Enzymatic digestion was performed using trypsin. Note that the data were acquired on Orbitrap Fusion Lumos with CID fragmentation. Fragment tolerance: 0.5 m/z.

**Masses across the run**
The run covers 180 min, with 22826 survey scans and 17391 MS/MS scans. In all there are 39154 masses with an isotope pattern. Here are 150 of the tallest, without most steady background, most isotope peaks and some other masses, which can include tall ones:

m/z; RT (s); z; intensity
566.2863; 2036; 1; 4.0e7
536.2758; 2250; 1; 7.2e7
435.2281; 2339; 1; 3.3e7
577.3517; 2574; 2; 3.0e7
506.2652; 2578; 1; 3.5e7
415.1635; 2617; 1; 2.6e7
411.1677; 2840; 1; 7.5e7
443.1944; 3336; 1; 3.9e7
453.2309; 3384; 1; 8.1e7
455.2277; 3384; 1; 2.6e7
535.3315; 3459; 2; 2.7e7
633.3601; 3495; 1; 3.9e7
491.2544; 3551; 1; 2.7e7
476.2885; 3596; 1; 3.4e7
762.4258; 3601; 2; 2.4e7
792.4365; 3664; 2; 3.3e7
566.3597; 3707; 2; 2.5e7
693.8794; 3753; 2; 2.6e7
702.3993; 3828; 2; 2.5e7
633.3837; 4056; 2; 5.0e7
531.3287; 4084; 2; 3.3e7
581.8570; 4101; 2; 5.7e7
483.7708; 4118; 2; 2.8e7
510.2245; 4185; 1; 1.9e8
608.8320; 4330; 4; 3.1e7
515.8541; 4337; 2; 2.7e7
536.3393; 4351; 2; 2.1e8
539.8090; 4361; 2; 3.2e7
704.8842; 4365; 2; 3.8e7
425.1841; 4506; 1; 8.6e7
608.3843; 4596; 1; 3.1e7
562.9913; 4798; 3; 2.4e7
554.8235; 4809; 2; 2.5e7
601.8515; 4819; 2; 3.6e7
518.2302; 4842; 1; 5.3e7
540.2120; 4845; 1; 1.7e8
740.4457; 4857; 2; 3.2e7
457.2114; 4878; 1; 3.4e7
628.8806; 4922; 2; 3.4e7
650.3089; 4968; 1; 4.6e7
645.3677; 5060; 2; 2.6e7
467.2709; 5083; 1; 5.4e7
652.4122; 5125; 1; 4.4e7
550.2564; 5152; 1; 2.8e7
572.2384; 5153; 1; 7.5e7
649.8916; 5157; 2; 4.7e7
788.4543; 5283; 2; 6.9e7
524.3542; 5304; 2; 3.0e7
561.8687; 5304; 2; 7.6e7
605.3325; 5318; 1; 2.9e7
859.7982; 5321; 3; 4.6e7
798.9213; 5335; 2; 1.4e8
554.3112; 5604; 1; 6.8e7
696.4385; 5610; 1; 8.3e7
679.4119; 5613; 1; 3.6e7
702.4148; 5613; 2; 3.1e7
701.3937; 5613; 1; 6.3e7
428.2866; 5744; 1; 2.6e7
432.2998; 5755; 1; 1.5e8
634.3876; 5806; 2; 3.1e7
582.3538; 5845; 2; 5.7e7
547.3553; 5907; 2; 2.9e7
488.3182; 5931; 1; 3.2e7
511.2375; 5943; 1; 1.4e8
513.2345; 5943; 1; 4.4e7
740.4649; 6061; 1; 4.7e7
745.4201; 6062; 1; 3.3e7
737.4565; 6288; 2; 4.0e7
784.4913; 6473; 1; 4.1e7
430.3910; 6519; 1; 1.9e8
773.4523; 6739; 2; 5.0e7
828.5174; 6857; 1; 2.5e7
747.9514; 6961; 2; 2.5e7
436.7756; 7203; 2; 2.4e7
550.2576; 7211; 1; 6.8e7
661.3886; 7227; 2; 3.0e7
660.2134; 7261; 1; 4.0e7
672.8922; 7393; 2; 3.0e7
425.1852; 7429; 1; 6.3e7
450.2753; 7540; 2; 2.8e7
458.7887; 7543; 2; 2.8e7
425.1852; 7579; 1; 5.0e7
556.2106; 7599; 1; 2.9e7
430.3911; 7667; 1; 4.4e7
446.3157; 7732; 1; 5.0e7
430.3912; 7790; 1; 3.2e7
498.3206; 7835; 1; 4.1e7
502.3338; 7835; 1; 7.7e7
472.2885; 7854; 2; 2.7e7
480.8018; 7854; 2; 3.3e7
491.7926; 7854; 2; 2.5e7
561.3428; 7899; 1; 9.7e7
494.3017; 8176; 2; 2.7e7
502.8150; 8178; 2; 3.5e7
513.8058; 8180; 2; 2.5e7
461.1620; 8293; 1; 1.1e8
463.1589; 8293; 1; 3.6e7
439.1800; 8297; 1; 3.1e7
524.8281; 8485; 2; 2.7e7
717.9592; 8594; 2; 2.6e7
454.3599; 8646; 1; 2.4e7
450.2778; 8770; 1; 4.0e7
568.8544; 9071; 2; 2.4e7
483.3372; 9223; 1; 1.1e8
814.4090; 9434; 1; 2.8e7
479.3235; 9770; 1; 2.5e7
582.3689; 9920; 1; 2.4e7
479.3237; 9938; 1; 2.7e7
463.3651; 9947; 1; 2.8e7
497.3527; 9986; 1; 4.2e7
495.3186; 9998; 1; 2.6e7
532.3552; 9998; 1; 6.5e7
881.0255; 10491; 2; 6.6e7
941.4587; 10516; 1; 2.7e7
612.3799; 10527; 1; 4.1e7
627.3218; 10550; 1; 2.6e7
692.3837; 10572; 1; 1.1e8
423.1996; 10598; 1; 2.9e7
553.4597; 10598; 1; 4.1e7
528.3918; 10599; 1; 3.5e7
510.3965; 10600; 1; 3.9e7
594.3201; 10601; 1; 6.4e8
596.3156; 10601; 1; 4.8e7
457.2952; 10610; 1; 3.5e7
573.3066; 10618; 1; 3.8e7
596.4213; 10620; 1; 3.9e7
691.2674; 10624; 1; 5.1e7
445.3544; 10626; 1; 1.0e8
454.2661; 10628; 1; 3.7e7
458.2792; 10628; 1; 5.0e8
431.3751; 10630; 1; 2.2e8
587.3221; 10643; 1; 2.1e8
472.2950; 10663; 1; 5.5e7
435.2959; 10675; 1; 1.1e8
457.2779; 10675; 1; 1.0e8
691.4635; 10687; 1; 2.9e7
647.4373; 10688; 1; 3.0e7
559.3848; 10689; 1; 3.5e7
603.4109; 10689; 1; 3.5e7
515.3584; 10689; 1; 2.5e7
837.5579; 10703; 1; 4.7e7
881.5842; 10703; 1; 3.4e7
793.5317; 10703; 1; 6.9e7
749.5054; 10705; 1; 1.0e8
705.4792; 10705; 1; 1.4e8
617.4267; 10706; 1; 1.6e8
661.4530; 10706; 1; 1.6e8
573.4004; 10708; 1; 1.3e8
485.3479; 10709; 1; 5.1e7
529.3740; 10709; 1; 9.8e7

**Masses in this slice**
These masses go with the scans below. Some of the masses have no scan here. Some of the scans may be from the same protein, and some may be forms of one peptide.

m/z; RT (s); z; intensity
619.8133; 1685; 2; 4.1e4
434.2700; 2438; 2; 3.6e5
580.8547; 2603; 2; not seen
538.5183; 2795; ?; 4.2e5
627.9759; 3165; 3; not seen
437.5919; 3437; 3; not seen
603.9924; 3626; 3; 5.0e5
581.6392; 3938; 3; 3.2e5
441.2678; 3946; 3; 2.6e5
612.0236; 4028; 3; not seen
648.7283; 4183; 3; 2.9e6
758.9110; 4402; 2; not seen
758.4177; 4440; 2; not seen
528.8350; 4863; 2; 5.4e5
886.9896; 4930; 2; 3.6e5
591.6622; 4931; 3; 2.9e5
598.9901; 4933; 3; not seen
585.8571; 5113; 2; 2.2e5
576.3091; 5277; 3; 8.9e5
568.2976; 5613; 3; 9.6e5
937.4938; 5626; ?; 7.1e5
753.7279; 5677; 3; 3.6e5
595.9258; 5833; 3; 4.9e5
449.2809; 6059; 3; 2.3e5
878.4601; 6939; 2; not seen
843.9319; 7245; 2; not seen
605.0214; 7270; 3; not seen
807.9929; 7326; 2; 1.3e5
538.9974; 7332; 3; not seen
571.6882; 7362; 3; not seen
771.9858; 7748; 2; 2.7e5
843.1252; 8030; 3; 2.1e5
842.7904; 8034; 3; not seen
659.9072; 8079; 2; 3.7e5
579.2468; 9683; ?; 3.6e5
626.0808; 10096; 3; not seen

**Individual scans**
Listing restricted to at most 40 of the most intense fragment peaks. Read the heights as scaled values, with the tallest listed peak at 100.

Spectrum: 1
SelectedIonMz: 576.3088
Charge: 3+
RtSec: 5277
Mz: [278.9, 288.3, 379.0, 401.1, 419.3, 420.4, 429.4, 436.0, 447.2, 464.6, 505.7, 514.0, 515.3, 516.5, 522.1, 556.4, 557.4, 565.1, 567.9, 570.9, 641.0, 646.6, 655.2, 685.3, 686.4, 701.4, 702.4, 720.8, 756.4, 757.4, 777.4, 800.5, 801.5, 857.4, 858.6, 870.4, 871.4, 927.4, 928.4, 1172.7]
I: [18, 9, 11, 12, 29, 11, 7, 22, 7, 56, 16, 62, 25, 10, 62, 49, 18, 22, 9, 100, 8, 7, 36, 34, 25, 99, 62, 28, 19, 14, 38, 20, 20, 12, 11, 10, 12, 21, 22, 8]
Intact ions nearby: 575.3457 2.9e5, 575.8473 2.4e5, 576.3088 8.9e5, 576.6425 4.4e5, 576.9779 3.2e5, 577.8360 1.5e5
Possible peptides:
1. (tmt)-ATLGEVGNAEHMLR, 99%
Peak assignments:
701.4: b5
514.0: y9^2
522.1: b9^2
464.6: y8^2
556.4: y4
655.2: b11^2
685.3: y5
419.3: y3
720.8: b12^2
515.3: b3
436.0: y7^2
927.4: y8
800.5: b6
756.4: y6
278.9: y4^2
557.4: y4 isotope
857.4: b7
420.4: y3 isotope
379.0: y6^2
516.5: b3 isotope
870.4: y7
288.3: y2
429.4: b7^2

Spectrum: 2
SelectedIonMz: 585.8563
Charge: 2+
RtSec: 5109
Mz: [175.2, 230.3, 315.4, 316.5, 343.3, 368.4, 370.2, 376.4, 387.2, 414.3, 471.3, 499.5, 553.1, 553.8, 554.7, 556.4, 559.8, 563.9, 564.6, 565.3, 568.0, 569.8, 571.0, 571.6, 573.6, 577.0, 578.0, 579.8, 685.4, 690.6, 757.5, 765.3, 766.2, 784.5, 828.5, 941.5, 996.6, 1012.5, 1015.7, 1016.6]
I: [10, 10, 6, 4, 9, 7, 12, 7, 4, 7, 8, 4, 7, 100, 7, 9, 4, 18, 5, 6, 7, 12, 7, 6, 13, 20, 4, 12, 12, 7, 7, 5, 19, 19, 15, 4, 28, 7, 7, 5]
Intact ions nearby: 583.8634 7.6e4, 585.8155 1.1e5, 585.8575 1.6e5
Possible peptides:
1. (tmt)-LAGITVPDR, 99%
Peak assignments:
996.6: b8
577.0: precursor-18^2
784.5: b6
828.5: y8
685.4: b5
370.2: y3-17 or y7-18^2
175.2: y1
343.3: b1
556.4: a4
471.3: b3
414.3: b2
757.5: y7
387.2: y3

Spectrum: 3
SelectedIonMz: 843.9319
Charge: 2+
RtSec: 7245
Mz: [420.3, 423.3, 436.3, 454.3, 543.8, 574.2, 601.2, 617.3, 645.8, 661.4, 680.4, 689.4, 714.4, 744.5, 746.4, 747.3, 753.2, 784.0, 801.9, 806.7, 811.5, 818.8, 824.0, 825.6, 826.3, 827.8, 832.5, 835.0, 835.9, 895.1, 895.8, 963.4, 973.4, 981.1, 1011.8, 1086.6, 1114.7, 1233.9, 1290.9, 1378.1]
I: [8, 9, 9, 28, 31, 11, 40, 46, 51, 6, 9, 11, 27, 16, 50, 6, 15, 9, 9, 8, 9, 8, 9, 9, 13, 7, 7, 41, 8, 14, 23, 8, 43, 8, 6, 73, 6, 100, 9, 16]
Possible peptides:
1. (tmt)-TSGVGDVQLFGSQY, 99%
Peak assignments:
1233.9: b10
1086.6: b9
746.4: b6
973.4: b8
835.0: precursor-18^2
601.2: y5
454.3: y4
714.4: y6
574.2: b4
436.3: y4-18
1290.9: b11
747.3: b6 isotope

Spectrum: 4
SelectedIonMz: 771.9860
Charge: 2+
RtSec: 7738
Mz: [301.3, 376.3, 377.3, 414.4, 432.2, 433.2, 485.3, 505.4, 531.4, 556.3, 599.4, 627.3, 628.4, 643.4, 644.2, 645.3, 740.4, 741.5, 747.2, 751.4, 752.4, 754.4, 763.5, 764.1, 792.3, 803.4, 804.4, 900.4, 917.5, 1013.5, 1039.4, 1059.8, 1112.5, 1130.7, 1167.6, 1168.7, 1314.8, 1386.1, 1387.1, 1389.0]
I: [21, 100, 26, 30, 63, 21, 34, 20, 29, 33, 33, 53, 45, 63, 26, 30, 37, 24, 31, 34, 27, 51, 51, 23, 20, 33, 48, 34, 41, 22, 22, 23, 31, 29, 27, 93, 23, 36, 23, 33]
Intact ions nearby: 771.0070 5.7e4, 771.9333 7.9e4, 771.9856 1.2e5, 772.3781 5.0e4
Possible peptides:
1. (tmt)-ALAAALGQIEK(tmt), 99%
Peak assignments:
376.3: y1
627.3: b5
740.4: b6
485.3: b3
803.4: y5
556.3: b4
414.4: b2
1167.6: b10
377.3: y1 isotope
505.4: y2

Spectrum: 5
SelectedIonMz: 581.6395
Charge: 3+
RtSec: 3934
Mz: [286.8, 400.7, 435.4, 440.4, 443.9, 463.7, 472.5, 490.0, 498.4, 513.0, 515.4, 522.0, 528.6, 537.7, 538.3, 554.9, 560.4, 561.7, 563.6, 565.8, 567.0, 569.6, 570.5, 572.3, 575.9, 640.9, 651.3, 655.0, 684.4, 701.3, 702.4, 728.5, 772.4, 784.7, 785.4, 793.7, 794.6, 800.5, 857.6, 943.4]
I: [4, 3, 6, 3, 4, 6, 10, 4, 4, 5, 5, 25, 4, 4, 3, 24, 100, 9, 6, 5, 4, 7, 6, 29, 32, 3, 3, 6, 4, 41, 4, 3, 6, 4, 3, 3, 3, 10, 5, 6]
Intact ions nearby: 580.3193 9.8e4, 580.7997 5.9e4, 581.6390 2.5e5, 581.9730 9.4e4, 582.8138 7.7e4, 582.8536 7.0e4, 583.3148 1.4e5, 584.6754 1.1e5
Compared with scan 1, the neutral mass is about 15.99 Da heavier. Recurring here: scan 1's b3, b6, b7 and b11^2. Shifted by that mass, divided by the ion's charge: scan 1's b12^2 to 728.5, y4 to 572.3, y5 to 701.3, y6 to 772.4, y7^2 to 443.9.
Possible peptides:
1. (tmt)-ATLGEVGNAEHM(ox)LR, 99%
Peak assignments:
701.3: y5
575.9: precursor-18^3
572.3: y4
522.0: b9^2 or y9^2
472.5: y8^2
800.5: b6
772.4: y6
943.4: y8
655.0: b11^2
857.6: b7
515.4: b3
702.4: y5 isotope
443.9: y7^2
728.5: b12^2

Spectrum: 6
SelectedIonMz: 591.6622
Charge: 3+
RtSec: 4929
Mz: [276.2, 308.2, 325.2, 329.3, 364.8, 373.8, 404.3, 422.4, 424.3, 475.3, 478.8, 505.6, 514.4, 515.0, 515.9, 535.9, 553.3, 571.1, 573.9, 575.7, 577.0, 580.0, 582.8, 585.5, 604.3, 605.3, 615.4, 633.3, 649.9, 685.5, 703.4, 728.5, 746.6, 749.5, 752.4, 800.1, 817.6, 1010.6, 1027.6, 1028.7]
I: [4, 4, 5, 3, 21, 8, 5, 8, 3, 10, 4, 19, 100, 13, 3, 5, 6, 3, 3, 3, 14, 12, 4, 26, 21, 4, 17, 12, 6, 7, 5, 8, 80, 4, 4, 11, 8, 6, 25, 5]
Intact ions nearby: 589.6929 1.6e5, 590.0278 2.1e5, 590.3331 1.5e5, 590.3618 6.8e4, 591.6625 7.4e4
Possible peptides:
1. (tmt)-SSAASIPLNVEAQTR, 99%
Peak assignments:
514.4: y9^2
746.6: b6
585.5: b10^2
1027.6: y9
604.3: y5
615.4: b5-18
633.3: b5
800.1: b14^2
475.3: y4 or b3
422.4: b7^2
373.8: b6^2
728.5: b6-18
1010.6: y9-17
703.4: y6
1028.7: y9 isotope
535.9: b9^2
605.3: y5 isotope
478.8: b8^2
276.2: y2
749.5: b13^2
571.1: y10^2

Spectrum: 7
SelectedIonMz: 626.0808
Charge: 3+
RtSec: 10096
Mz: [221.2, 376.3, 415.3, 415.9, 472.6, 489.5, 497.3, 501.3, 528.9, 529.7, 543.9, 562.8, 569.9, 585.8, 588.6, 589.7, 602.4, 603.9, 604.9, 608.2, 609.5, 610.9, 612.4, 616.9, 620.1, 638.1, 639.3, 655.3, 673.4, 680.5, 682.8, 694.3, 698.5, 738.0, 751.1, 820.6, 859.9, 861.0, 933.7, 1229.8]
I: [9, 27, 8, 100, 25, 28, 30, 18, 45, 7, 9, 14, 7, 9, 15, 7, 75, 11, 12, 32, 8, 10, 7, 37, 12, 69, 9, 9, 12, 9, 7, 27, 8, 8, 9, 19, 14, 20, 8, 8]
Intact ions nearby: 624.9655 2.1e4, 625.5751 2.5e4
Possible peptides:
1. (tmt)-K(tmt)QDIIFAILK(tmt), 99%
Peak assignments:
415.9: b3^2
602.4: y3
638.1: b7^2
528.9: b5^2
489.5: y2
694.3: b8^2
376.3: y1
472.6: b4^2
820.6: y5
673.4: y4
620.1: precursor-18^3
655.3: y4-18
751.1: b9^2
698.5: b2-17
933.7: y6

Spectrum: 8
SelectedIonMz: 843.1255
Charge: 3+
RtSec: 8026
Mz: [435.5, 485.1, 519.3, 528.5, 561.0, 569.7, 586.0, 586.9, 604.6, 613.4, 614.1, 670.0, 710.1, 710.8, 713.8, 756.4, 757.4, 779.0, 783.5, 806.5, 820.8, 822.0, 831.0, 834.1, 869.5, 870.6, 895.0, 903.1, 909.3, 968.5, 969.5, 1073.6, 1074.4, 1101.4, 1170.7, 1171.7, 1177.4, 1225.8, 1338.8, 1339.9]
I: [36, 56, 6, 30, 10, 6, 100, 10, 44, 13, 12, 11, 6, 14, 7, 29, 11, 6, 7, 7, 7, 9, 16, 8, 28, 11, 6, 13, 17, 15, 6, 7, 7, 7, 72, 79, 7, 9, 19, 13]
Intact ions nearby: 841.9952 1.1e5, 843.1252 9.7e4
Possible peptides:
1. (tmt)-QVDAIIVSTSLPPEHPFYQR selected as M+1, 90%
Peak assignments:
586.0: y9^2
1170.7: y9
485.1: b7^2
435.5: b6^2
528.5: b8^2 or y8-18^2
756.4: b5
869.5: b6
1338.8: b11-18
909.3: b15^2
968.5: b7
613.4: y4
1339.9: b11-18 isotope
870.6: b6 isotope
757.4: b5 isotope
670.0: b11-18^2
1225.8: b10-18
1073.6: y8
969.5: b7 isotope

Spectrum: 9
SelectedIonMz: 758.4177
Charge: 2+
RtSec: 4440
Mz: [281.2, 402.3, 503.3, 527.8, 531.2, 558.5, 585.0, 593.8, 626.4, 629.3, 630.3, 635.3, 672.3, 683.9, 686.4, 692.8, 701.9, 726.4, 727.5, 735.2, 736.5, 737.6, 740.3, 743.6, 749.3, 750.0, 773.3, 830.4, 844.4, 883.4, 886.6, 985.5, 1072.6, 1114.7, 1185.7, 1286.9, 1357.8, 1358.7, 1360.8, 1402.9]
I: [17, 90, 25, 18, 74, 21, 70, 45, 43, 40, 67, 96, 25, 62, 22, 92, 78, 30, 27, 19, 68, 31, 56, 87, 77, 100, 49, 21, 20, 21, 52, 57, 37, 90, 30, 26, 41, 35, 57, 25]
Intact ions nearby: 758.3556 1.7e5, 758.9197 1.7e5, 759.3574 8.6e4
Possible peptides:
1. (tmt)-GDEVLTNGGLVGR, 99%
Peak assignments:
1114.7: y11
402.3: b2
743.6: b5
749.3: precursor-18^2
531.2: b3
630.3: b4
985.5: y10
886.6: y9
773.3: y8
1072.6: b9
1185.7: b10
672.3: y7
503.3: a3
558.5: y6
844.4: b6

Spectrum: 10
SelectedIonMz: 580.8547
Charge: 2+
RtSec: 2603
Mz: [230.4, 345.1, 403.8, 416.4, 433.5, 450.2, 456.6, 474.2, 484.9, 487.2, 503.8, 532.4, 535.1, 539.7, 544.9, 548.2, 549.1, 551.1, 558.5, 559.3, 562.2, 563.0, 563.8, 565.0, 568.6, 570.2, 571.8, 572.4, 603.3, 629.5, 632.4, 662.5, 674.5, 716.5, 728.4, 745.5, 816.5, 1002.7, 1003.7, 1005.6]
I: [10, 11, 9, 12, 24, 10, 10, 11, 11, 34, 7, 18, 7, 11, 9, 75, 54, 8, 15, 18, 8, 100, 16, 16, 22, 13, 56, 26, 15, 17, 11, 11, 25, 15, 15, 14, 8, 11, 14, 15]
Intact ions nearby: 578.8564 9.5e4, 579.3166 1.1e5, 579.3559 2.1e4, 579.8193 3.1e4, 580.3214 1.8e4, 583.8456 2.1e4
Possible peptides:
1. (tmt)-DAAAAVGK(tmt), 99%
Peak assignments:
571.8: precursor-18^2
487.2: b3
674.5: y5
433.5: y2
532.4: y3
629.5: b5
603.3: y4
728.4: b6
558.5: b4
745.5: y6
416.4: b2 or y2-17
345.1: b1
816.5: y7

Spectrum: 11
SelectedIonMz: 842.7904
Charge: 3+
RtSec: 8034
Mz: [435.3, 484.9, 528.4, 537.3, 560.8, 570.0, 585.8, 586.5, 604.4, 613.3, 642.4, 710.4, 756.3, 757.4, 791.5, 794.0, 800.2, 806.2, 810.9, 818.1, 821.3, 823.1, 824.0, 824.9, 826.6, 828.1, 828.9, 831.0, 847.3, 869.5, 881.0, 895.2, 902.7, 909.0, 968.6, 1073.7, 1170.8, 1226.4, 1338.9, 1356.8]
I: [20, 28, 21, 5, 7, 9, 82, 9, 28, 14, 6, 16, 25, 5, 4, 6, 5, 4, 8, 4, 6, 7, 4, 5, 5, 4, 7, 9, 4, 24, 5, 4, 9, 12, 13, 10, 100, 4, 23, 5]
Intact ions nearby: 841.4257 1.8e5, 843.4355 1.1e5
Possible peptides:
1. (tmt)-QVDAIIVSTSLPPEHPFYQR, 90%
Peak assignments:
1170.8: y9
585.8: y9^2
484.9: b7^2
756.3: b5
869.5: b6
1338.9: b11-18
528.4: b8^2 or y8-18^2
435.3: b6^2
710.4: y5
613.3: y4
968.6: b7
909.0: b15^2
1073.7: y8
642.4: y10^2
1356.8: b11
537.3: y8^2
757.4: b5 isotope
847.3: y6

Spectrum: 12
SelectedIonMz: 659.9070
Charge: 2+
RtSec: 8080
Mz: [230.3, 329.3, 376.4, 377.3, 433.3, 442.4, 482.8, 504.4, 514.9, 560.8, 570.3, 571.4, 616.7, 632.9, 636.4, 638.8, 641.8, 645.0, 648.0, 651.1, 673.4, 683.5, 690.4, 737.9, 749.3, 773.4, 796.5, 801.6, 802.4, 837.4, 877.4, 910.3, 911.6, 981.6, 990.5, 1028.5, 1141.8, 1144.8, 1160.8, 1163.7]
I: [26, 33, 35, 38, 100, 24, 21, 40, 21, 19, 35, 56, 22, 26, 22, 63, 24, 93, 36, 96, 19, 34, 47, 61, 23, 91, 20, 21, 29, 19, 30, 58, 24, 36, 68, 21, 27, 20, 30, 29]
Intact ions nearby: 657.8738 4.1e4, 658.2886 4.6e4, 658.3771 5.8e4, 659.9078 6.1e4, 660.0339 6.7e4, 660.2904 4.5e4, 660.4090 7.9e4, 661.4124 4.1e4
Possible peptides:
1. (tmt)-VLQLINAYR, 99%
Peak assignments:
651.1: precursor-18^2
990.5: y8
981.6: b7
570.3: b3
683.5: b4
329.3: b1
877.4: y7
442.4: b2
749.3: y6
636.4: y5
1144.8: b8
796.5: b5

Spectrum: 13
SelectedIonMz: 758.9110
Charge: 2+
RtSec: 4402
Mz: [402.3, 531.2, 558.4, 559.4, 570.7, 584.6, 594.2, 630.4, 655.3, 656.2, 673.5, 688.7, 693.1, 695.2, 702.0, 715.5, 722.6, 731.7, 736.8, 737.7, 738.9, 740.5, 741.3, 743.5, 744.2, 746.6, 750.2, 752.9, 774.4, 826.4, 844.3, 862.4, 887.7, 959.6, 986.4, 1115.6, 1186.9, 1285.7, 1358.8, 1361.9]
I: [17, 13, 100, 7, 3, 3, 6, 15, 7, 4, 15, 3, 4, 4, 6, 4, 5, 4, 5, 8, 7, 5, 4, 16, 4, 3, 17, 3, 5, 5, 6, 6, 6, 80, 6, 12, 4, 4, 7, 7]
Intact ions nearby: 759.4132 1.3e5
Relative to scan 9, the neutral mass is about 0.99 Da heavier. Recurring here: scan 9's b2, b3, b4, b5, b6 and y6.
Possible peptides:
1. (tmt)-GDEVLTN(deam)GGLVGR, 98%
Peak assignments:
558.4: y6
959.6: b7
750.2: precursor-18^2
402.3: b2
743.5: b5
630.4: b4
673.5: y7
531.2: b3
1115.6: y11
559.4: y6 isotope
887.7: y9
844.3: b6
774.4: y8
826.4: b6-18
1285.7: b11
715.5: a5

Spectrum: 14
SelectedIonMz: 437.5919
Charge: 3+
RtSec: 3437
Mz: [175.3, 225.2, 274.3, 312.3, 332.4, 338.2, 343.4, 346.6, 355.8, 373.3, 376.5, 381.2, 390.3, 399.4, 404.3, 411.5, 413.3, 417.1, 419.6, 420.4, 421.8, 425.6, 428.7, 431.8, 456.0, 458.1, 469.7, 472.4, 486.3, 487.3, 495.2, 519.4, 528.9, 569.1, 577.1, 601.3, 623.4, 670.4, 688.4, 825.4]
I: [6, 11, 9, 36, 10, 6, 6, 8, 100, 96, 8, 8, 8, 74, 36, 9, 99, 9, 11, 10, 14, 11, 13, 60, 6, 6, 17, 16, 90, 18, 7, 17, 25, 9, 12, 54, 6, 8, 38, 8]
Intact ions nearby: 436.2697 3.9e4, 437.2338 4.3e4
Possible peptides:
1. (tmt)-LEESHIVVR, 99%
Peak assignments:
355.8: y6^2
413.3: b5^2
373.3: y3
486.3: y4
431.8: precursor-18^3
601.3: b3
688.4: b4
312.3: y5^2
404.3: b5-18^2
487.3: y4 isotope
469.7: b6^2
519.4: b7^2
472.4: b2
274.3: y2
569.1: b8^2
411.5: y7-18^2
670.4: b4-18
825.4: b5
623.4: y5
175.3: y1
343.4: b1

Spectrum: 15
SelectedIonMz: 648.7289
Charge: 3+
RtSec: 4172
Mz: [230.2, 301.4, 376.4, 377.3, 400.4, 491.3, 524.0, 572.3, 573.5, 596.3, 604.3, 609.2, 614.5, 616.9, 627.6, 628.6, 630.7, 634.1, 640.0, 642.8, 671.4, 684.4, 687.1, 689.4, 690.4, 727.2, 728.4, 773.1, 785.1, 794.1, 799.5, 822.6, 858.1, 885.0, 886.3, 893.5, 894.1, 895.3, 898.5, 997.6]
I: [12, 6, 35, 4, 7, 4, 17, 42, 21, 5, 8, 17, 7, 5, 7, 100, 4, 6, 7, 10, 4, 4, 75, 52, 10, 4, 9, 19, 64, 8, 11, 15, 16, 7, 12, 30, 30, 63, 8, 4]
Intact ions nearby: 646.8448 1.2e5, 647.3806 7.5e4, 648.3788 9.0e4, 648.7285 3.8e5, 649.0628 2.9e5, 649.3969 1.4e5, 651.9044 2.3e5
Possible peptides:
1. (tmt)-AVGDGVAVK(tmt)PTDK(tmt), 99%
Peak assignments:
628.6: b9^2
687.1: y9^2
785.1: b12^2
689.4: y4
572.3: b4
376.4: y1
773.1: y11^2
609.2: y7^2
524.0: y5^2
822.6: y12^2
799.5: b7
642.8: precursor-18^3
690.4: y4 isotope
728.4: b6
898.5: b8
491.3: y2
671.4: y4-18
377.3: y1 isotope

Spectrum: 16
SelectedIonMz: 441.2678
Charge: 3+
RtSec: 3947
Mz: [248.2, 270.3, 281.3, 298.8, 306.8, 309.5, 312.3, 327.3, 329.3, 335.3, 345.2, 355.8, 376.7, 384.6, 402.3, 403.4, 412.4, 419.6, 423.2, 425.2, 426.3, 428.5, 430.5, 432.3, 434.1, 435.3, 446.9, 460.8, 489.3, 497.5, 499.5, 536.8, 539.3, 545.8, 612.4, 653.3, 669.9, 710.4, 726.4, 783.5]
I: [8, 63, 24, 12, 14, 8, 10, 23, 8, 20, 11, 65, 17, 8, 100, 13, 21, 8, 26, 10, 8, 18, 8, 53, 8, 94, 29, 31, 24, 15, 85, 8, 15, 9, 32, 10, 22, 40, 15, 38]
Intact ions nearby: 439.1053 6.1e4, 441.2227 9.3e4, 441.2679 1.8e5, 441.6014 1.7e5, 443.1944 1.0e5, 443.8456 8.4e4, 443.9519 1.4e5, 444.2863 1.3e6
Possible peptides:
1. (tmt)-VVALGGGHGLGR, 99%
Peak assignments:
402.3: y4
435.3: precursor-18^3
499.5: b3
355.8: y8^2
270.3: y5^2
710.4: y8
783.5: b7
612.4: b4
460.8: b8^2
489.3: b9^2
327.3: y7^2 or y3-18
412.4: y9^2
428.5: b2
539.3: y5
726.4: b6
497.5: y11^2
403.4: y4 isotope
298.8: y6^2
345.2: y3
653.3: y7
545.8: b10^2
329.3: b1
536.8: b10-18^2

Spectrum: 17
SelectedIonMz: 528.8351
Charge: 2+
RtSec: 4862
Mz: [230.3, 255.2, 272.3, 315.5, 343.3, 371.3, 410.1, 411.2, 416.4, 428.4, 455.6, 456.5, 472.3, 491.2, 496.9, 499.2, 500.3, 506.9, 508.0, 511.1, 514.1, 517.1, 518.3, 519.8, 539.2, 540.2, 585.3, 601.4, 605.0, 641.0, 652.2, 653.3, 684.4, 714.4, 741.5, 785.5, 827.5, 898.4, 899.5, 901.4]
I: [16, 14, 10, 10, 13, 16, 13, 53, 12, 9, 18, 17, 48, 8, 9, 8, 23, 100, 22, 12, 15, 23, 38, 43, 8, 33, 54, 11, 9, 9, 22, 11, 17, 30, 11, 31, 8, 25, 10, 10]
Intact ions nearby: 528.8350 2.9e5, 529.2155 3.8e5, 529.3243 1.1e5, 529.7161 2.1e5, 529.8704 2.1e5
Possible peptides:
1. (tmt)-LLEVTPR, 98%
Peak assignments:
585.3: b3
472.3: y4
519.8: precursor-18^2
785.5: b5
714.4: y6
684.4: b4
343.3: b1
601.4: y5
272.3: y2
428.4: a2

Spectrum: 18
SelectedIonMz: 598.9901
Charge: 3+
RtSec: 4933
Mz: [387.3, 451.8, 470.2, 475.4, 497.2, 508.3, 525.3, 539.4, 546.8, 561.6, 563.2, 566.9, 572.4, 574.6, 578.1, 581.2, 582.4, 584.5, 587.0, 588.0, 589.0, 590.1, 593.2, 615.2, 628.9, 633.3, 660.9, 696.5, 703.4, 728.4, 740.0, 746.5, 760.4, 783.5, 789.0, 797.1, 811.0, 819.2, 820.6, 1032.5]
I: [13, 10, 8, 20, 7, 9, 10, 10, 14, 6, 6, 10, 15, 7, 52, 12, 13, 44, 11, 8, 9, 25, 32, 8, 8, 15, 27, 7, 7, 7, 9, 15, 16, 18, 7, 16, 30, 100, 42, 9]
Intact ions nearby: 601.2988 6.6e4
Possible peptides:
1. (tmt)-SSAASIPLNVEAQTR plus a sodium ion in place of a proton (+21.982 Da), site not determined, 40%
Peak assignments:
593.2: precursor-18^3
811.0: b14^2
660.9: y12^2 or b11^2
475.4: y4 or b3
760.4: b13^2
633.3: b5
746.5: b6
387.3: y3-17 or b2-17
525.3: y9^2
740.0: y14^2

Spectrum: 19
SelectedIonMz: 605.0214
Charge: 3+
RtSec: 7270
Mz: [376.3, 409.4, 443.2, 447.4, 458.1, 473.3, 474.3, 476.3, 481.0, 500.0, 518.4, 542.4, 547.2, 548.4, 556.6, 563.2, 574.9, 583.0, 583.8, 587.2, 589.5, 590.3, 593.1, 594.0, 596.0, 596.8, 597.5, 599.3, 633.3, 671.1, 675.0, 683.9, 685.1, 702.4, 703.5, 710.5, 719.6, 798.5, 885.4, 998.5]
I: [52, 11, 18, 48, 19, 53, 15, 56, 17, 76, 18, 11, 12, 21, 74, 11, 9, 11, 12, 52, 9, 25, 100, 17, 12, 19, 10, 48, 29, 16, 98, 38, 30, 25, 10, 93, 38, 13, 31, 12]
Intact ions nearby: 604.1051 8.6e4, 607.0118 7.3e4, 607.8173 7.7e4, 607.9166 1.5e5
Possible peptides:
1. (tmt)-QDIGEILIDNPK(tmt), 99%
Peak assignments:
710.5: b11-18^2
500.0: b7^2
556.6: b8^2
473.3: y2
376.3: y1
587.2: y3
599.3: precursor-18^3
719.6: b11^2
885.4: b6
702.4: y4
443.2: b6^2
671.1: y10^2 or b10^2
474.3: y2 isotope
998.5: b7
703.5: y4 isotope

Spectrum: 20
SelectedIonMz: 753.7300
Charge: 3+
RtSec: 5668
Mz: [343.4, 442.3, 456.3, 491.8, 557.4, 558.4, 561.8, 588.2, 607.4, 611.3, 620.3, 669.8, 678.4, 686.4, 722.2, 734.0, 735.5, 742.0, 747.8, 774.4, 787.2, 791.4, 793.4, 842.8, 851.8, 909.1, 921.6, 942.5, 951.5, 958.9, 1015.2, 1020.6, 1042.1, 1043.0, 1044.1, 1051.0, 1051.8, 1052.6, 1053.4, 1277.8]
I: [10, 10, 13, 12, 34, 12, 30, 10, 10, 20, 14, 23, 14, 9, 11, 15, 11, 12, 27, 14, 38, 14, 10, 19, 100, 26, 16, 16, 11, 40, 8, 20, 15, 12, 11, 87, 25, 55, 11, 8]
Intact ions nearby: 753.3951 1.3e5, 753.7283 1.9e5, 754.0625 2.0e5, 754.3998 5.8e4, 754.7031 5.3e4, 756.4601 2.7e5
Possible peptides:
1. (tmt)-GEGDSVHAGTVVQDGSVLFR, 90%
Peak assignments:
561.8: b10-18^2
747.8: precursor-18^3
669.8: b12^2
611.3: y11^2 or b11-18^2
1020.6: y9
921.6: y8
734.0: b13^2
620.3: b11^2
678.4: y6
774.4: b6
791.4: b14^2
456.3: b7^2
491.8: b8^2
588.2: b4
793.4: y7
1277.8: y12

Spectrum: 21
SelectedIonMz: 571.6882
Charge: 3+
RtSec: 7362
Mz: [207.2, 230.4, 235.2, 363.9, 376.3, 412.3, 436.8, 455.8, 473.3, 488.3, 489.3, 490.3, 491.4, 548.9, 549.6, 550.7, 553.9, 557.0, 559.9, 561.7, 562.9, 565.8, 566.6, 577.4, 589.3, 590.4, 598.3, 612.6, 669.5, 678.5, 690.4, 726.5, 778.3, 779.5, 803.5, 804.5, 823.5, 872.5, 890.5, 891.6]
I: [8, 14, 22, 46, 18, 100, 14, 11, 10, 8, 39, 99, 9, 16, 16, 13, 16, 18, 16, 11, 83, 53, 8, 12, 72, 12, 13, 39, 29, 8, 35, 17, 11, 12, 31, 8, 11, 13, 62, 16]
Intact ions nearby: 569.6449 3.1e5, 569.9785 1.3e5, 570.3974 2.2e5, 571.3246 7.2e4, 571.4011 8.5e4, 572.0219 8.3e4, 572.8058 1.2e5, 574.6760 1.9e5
Possible peptides:
1. (tmt)-FTVLISPHVNK(tmt), 99%
Peak assignments:
412.3: y5^2
490.3: y2
562.9: b8^2
589.3: y3
890.5: b6
565.8: precursor-18^3
363.9: y4^2
612.6: b9^2
690.4: b4
803.5: b5
669.5: b10^2
376.3: y1
726.5: y4
891.6: b6 isotope
559.9: y8-18^2
553.9: b8-18^2
436.8: b6-18^2
577.4: b3
590.4: y3 isotope
455.8: y6^2
823.5: y5
473.3: y2-17
491.4: y2 isotope
804.5: b5 isotope

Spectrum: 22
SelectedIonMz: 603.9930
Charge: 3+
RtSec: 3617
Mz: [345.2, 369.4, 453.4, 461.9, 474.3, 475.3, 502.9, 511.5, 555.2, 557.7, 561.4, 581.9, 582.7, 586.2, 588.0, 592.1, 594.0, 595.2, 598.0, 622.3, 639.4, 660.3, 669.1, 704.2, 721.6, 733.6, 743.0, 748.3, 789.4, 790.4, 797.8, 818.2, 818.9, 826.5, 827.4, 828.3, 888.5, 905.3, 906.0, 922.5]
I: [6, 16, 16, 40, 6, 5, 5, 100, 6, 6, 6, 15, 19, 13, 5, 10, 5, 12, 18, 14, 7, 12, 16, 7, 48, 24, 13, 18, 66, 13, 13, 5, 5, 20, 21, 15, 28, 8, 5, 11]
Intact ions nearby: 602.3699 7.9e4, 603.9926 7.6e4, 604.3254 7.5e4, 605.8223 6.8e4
Possible peptides:
1. (tmt)-DESVEVPSVGGRPPR, 99%
Peak assignments:
511.5: y10^2
789.4: b5
721.6: b12^2
461.9: y9^2
888.5: b6
733.6: y14^2
598.0: precursor-18^3
669.1: y13^2
369.4: y3
622.3: y6-17
586.2: b9^2
790.4: b5 isotope
660.3: b4
922.5: y9
639.4: y6
561.4: b3
345.2: b1
474.3: b2
818.9: b14^2

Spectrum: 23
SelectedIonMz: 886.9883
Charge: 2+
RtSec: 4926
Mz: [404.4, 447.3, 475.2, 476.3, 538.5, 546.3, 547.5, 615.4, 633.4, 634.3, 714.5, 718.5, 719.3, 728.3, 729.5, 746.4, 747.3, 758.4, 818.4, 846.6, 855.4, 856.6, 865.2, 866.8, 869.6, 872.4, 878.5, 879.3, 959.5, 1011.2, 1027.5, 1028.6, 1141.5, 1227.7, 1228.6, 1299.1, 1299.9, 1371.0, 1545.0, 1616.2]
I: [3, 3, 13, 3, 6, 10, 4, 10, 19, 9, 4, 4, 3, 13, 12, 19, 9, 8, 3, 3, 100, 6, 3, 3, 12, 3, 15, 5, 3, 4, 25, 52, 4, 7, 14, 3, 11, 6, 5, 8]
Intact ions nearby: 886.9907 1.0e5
Same neutral mass as scan 6, in a different charge state and at about the same time. The peaks in common include scan 6's b5, b6 and y9.
Possible peptides:
1. (tmt)-SSAASIPLNVEAQTR, 90%
Peak assignments:
1027.5: y9
746.4: b6
633.4: b5
728.3: b6-18
475.2: y4 or b3
615.4: b5-18
546.3: b4
747.3: b6 isotope
634.3: b5 isotope
1227.7: y11
718.5: a6
447.3: a3

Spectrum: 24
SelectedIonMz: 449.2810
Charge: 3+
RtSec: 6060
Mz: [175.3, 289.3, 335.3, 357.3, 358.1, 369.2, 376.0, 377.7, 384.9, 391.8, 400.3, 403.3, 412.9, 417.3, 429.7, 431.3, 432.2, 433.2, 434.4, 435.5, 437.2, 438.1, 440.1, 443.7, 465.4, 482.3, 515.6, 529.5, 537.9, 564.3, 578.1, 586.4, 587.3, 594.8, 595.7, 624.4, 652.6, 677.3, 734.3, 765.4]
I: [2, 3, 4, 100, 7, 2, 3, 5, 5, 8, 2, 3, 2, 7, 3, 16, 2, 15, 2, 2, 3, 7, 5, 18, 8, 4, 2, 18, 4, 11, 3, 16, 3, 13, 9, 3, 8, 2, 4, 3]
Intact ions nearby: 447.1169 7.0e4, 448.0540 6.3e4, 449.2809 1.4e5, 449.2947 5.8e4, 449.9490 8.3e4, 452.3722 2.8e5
Possible peptides:
1. (tmt)-RLLGLFQNR, 99%
Peak assignments:
443.7: precursor-18^3
529.5: b7^2
586.4: b8^2
564.3: y4
465.4: b6^2
391.8: b5^2
417.3: y3
482.3: b2-17
335.3: b4^2
289.3: y2
400.3: y3-17
677.3: y5
175.3: y1

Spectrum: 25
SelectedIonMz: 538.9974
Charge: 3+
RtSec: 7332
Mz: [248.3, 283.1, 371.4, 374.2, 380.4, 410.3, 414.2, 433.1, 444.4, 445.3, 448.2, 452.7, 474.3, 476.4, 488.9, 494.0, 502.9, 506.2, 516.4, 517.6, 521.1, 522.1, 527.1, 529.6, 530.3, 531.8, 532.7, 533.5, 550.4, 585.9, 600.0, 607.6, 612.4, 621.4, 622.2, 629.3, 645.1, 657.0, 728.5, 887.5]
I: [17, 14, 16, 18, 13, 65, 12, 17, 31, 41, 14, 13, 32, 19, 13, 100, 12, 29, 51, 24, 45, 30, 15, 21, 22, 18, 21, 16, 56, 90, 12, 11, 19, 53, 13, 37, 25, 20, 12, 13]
Possible peptides:
1. (tmt)-TTLTLQVIAAAQR, 90%
Peak assignments:
494.0: b7^2
585.9: b9^2
550.4: b8^2
621.4: b10^2
516.4: y5
445.3: y4
629.3: y6
444.4: b6^2
657.0: b11^2
612.4: b10-18^2 or y6-17
374.2: y3
887.5: b6
414.2: b2-18
728.5: y7

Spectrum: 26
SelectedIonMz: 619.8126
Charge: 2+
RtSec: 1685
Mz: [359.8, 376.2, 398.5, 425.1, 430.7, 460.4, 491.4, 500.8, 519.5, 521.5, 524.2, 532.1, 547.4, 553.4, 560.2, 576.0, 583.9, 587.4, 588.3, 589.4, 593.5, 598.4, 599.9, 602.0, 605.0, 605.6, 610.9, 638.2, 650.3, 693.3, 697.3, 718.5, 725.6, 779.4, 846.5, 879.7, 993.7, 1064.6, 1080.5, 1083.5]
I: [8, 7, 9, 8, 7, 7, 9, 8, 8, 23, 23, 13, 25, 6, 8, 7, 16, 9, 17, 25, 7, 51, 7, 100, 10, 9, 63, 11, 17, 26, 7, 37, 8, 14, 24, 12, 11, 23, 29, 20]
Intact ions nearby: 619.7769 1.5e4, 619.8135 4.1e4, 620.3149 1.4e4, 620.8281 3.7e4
Possible peptides:
1. (tmt)-TEEEQFAR, 99%
Peak assignments:
610.9: precursor-18^2
718.5: b4
589.4: b3
846.5: b5
521.5: y4
1064.6: b7
650.3: y5
779.4: y6
993.7: b6
376.2: y3-17
460.4: b2

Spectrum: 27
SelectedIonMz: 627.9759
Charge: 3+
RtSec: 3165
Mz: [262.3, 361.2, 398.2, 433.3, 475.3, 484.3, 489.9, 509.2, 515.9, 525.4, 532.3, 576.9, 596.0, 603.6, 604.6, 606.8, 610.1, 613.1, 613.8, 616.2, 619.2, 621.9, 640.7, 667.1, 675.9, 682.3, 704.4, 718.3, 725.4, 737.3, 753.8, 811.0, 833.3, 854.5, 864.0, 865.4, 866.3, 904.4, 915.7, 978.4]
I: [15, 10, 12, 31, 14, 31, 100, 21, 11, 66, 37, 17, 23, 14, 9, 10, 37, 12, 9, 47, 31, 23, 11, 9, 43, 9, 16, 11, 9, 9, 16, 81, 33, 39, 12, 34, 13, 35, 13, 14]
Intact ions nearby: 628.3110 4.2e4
Possible peptides:
1. (tmt)-AYSGEGAIADDAGNVSR, 99%
Peak assignments:
489.9: b8^2
811.0: b15^2
525.4: b9^2
675.9: b12^2
854.5: b16^2
532.3: y5
904.4: y9
865.4: b7
833.3: y8
621.9: precursor-18^3
509.2: y10^2
704.4: b13^2
262.3: y2
475.3: y4
978.4: b8
866.3: b7 isotope
718.3: y7
640.7: b11^2
361.2: y3
737.3: b5

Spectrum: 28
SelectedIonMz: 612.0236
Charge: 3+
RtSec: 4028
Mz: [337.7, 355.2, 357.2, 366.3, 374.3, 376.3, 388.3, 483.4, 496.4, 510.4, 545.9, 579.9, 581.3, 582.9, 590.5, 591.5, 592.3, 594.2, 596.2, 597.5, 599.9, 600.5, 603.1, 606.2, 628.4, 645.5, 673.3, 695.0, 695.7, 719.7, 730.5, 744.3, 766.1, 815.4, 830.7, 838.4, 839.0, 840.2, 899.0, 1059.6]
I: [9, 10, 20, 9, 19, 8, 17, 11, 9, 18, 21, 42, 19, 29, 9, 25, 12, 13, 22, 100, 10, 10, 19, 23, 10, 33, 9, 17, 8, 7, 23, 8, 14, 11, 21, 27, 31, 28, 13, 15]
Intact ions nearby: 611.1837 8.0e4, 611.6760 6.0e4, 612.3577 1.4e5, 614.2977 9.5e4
Possible peptides:
1. (tmt)-K(tmt)STPFAAQVAAER, 99%
Peak assignments:
645.5: b8^2
730.5: b10^2
606.2: precursor-18^3
545.9: b6^2
830.7: b12^2
357.2: y3-18
510.4: b5^2
388.3: b3^2
695.0: b9^2
1059.6: y10
766.1: b11^2
815.4: y8
673.3: y6
744.3: y7

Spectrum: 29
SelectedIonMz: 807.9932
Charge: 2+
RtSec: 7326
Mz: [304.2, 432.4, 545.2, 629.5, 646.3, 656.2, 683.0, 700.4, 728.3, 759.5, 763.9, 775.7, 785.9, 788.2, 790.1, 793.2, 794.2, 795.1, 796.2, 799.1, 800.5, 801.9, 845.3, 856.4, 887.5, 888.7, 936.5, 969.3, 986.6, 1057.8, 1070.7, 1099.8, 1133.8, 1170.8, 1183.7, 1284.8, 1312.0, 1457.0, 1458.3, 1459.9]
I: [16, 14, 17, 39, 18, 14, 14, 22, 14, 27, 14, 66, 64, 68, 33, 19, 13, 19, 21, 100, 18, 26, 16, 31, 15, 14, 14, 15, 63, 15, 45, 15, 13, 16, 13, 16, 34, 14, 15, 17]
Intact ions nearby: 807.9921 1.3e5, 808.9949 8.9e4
The same neutral mass as scan 25, in a different charge state and at about the same time. The peaks in common include that scan's b6, y6 and y7.
Possible peptides:
1. (tmt)-TTLTLQVIAAAQR, 99%
Peak assignments:
799.1: precursor-18^2
986.6: b7
1070.7: y10
629.5: y6
856.4: y8
759.5: b5
646.3: b4
545.2: b3
1284.8: y12
1170.8: b9
1099.8: b8
887.5: b6
728.3: y7
432.4: b2
1183.7: y11

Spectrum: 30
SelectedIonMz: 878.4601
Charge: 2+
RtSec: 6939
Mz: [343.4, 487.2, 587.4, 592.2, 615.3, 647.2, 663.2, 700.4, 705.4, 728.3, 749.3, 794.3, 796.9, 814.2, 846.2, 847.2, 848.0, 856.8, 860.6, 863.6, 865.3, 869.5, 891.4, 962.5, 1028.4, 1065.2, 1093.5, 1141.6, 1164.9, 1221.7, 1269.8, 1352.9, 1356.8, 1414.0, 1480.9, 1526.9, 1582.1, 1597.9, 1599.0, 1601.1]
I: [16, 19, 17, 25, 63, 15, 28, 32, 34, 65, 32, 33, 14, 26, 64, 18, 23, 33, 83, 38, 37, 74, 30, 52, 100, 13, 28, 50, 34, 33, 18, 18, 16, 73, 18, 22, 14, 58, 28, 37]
Possible peptides:
1. (tmt)-LGSQIYAMAGMQTR, 99%
Peak assignments:
1028.4: y9
869.5: precursor-18^2
1414.0: y13
728.3: b5
615.3: b4
962.5: b7
1141.6: y10
865.3: y8
1221.7: b10
794.3: y7
700.4: a5
891.4: b6
1093.5: b8
663.2: y6
592.2: y5
487.2: b3
1269.8: y11
1480.9: b12
1352.9: b11
587.4: a4
343.4: b1
1356.8: y12

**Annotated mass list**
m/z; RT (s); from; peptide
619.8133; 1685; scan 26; (tmt)-TEEEQFAR
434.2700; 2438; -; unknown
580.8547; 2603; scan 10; (tmt)-DAAAAVGK(tmt)
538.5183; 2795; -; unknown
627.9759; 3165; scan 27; (tmt)-AYSGEGAIADDAGNVSR
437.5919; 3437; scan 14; (tmt)-LEESHIVVR
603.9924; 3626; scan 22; (tmt)-DESVEVPSVGGRPPR
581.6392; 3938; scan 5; (tmt)-ATLGEVGNAEHM(ox)LR
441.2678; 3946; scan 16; (tmt)-VVALGGGHGLGR
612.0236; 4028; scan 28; (tmt)-K(tmt)STPFAAQVAAER
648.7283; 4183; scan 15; (tmt)-AVGDGVAVK(tmt)PTDK(tmt)
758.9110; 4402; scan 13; (tmt)-GDEVLTN(deam)GGLVGR
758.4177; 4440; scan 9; (tmt)-GDEVLTNGGLVGR
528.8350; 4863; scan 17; (tmt)-LLEVTPR
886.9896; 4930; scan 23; (tmt)-SSAASIPLNVEAQTR
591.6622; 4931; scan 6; (tmt)-SSAASIPLNVEAQTR
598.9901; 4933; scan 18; (tmt)-SSAASIPLNVEAQTR plus a sodium ion in place of a proton (+21.982 Da), site not determined (only a guess)
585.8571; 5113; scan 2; (tmt)-LAGITVPDR
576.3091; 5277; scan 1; (tmt)-ATLGEVGNAEHMLR
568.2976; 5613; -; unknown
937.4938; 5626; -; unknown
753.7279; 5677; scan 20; (tmt)-GEGDSVHAGTVVQDGSVLFR
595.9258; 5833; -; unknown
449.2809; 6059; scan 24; (tmt)-RLLGLFQNR
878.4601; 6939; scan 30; (tmt)-LGSQIYAMAGMQTR
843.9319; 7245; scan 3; (tmt)-TSGVGDVQLFGSQY
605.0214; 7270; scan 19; (tmt)-QDIGEILIDNPK(tmt)
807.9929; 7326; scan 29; (tmt)-TTLTLQVIAAAQR
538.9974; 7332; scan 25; (tmt)-TTLTLQVIAAAQR
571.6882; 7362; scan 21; (tmt)-FTVLISPHVNK(tmt)
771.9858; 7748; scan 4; (tmt)-ALAAALGQIEK(tmt)
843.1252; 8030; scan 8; (tmt)-QVDAIIVSTSLPPEHPFYQR selected as M+1
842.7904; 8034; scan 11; (tmt)-QVDAIIVSTSLPPEHPFYQR
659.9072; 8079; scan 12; (tmt)-VLQLINAYR
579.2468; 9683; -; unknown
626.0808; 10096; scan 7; (tmt)-K(tmt)QDIIFAILK(tmt)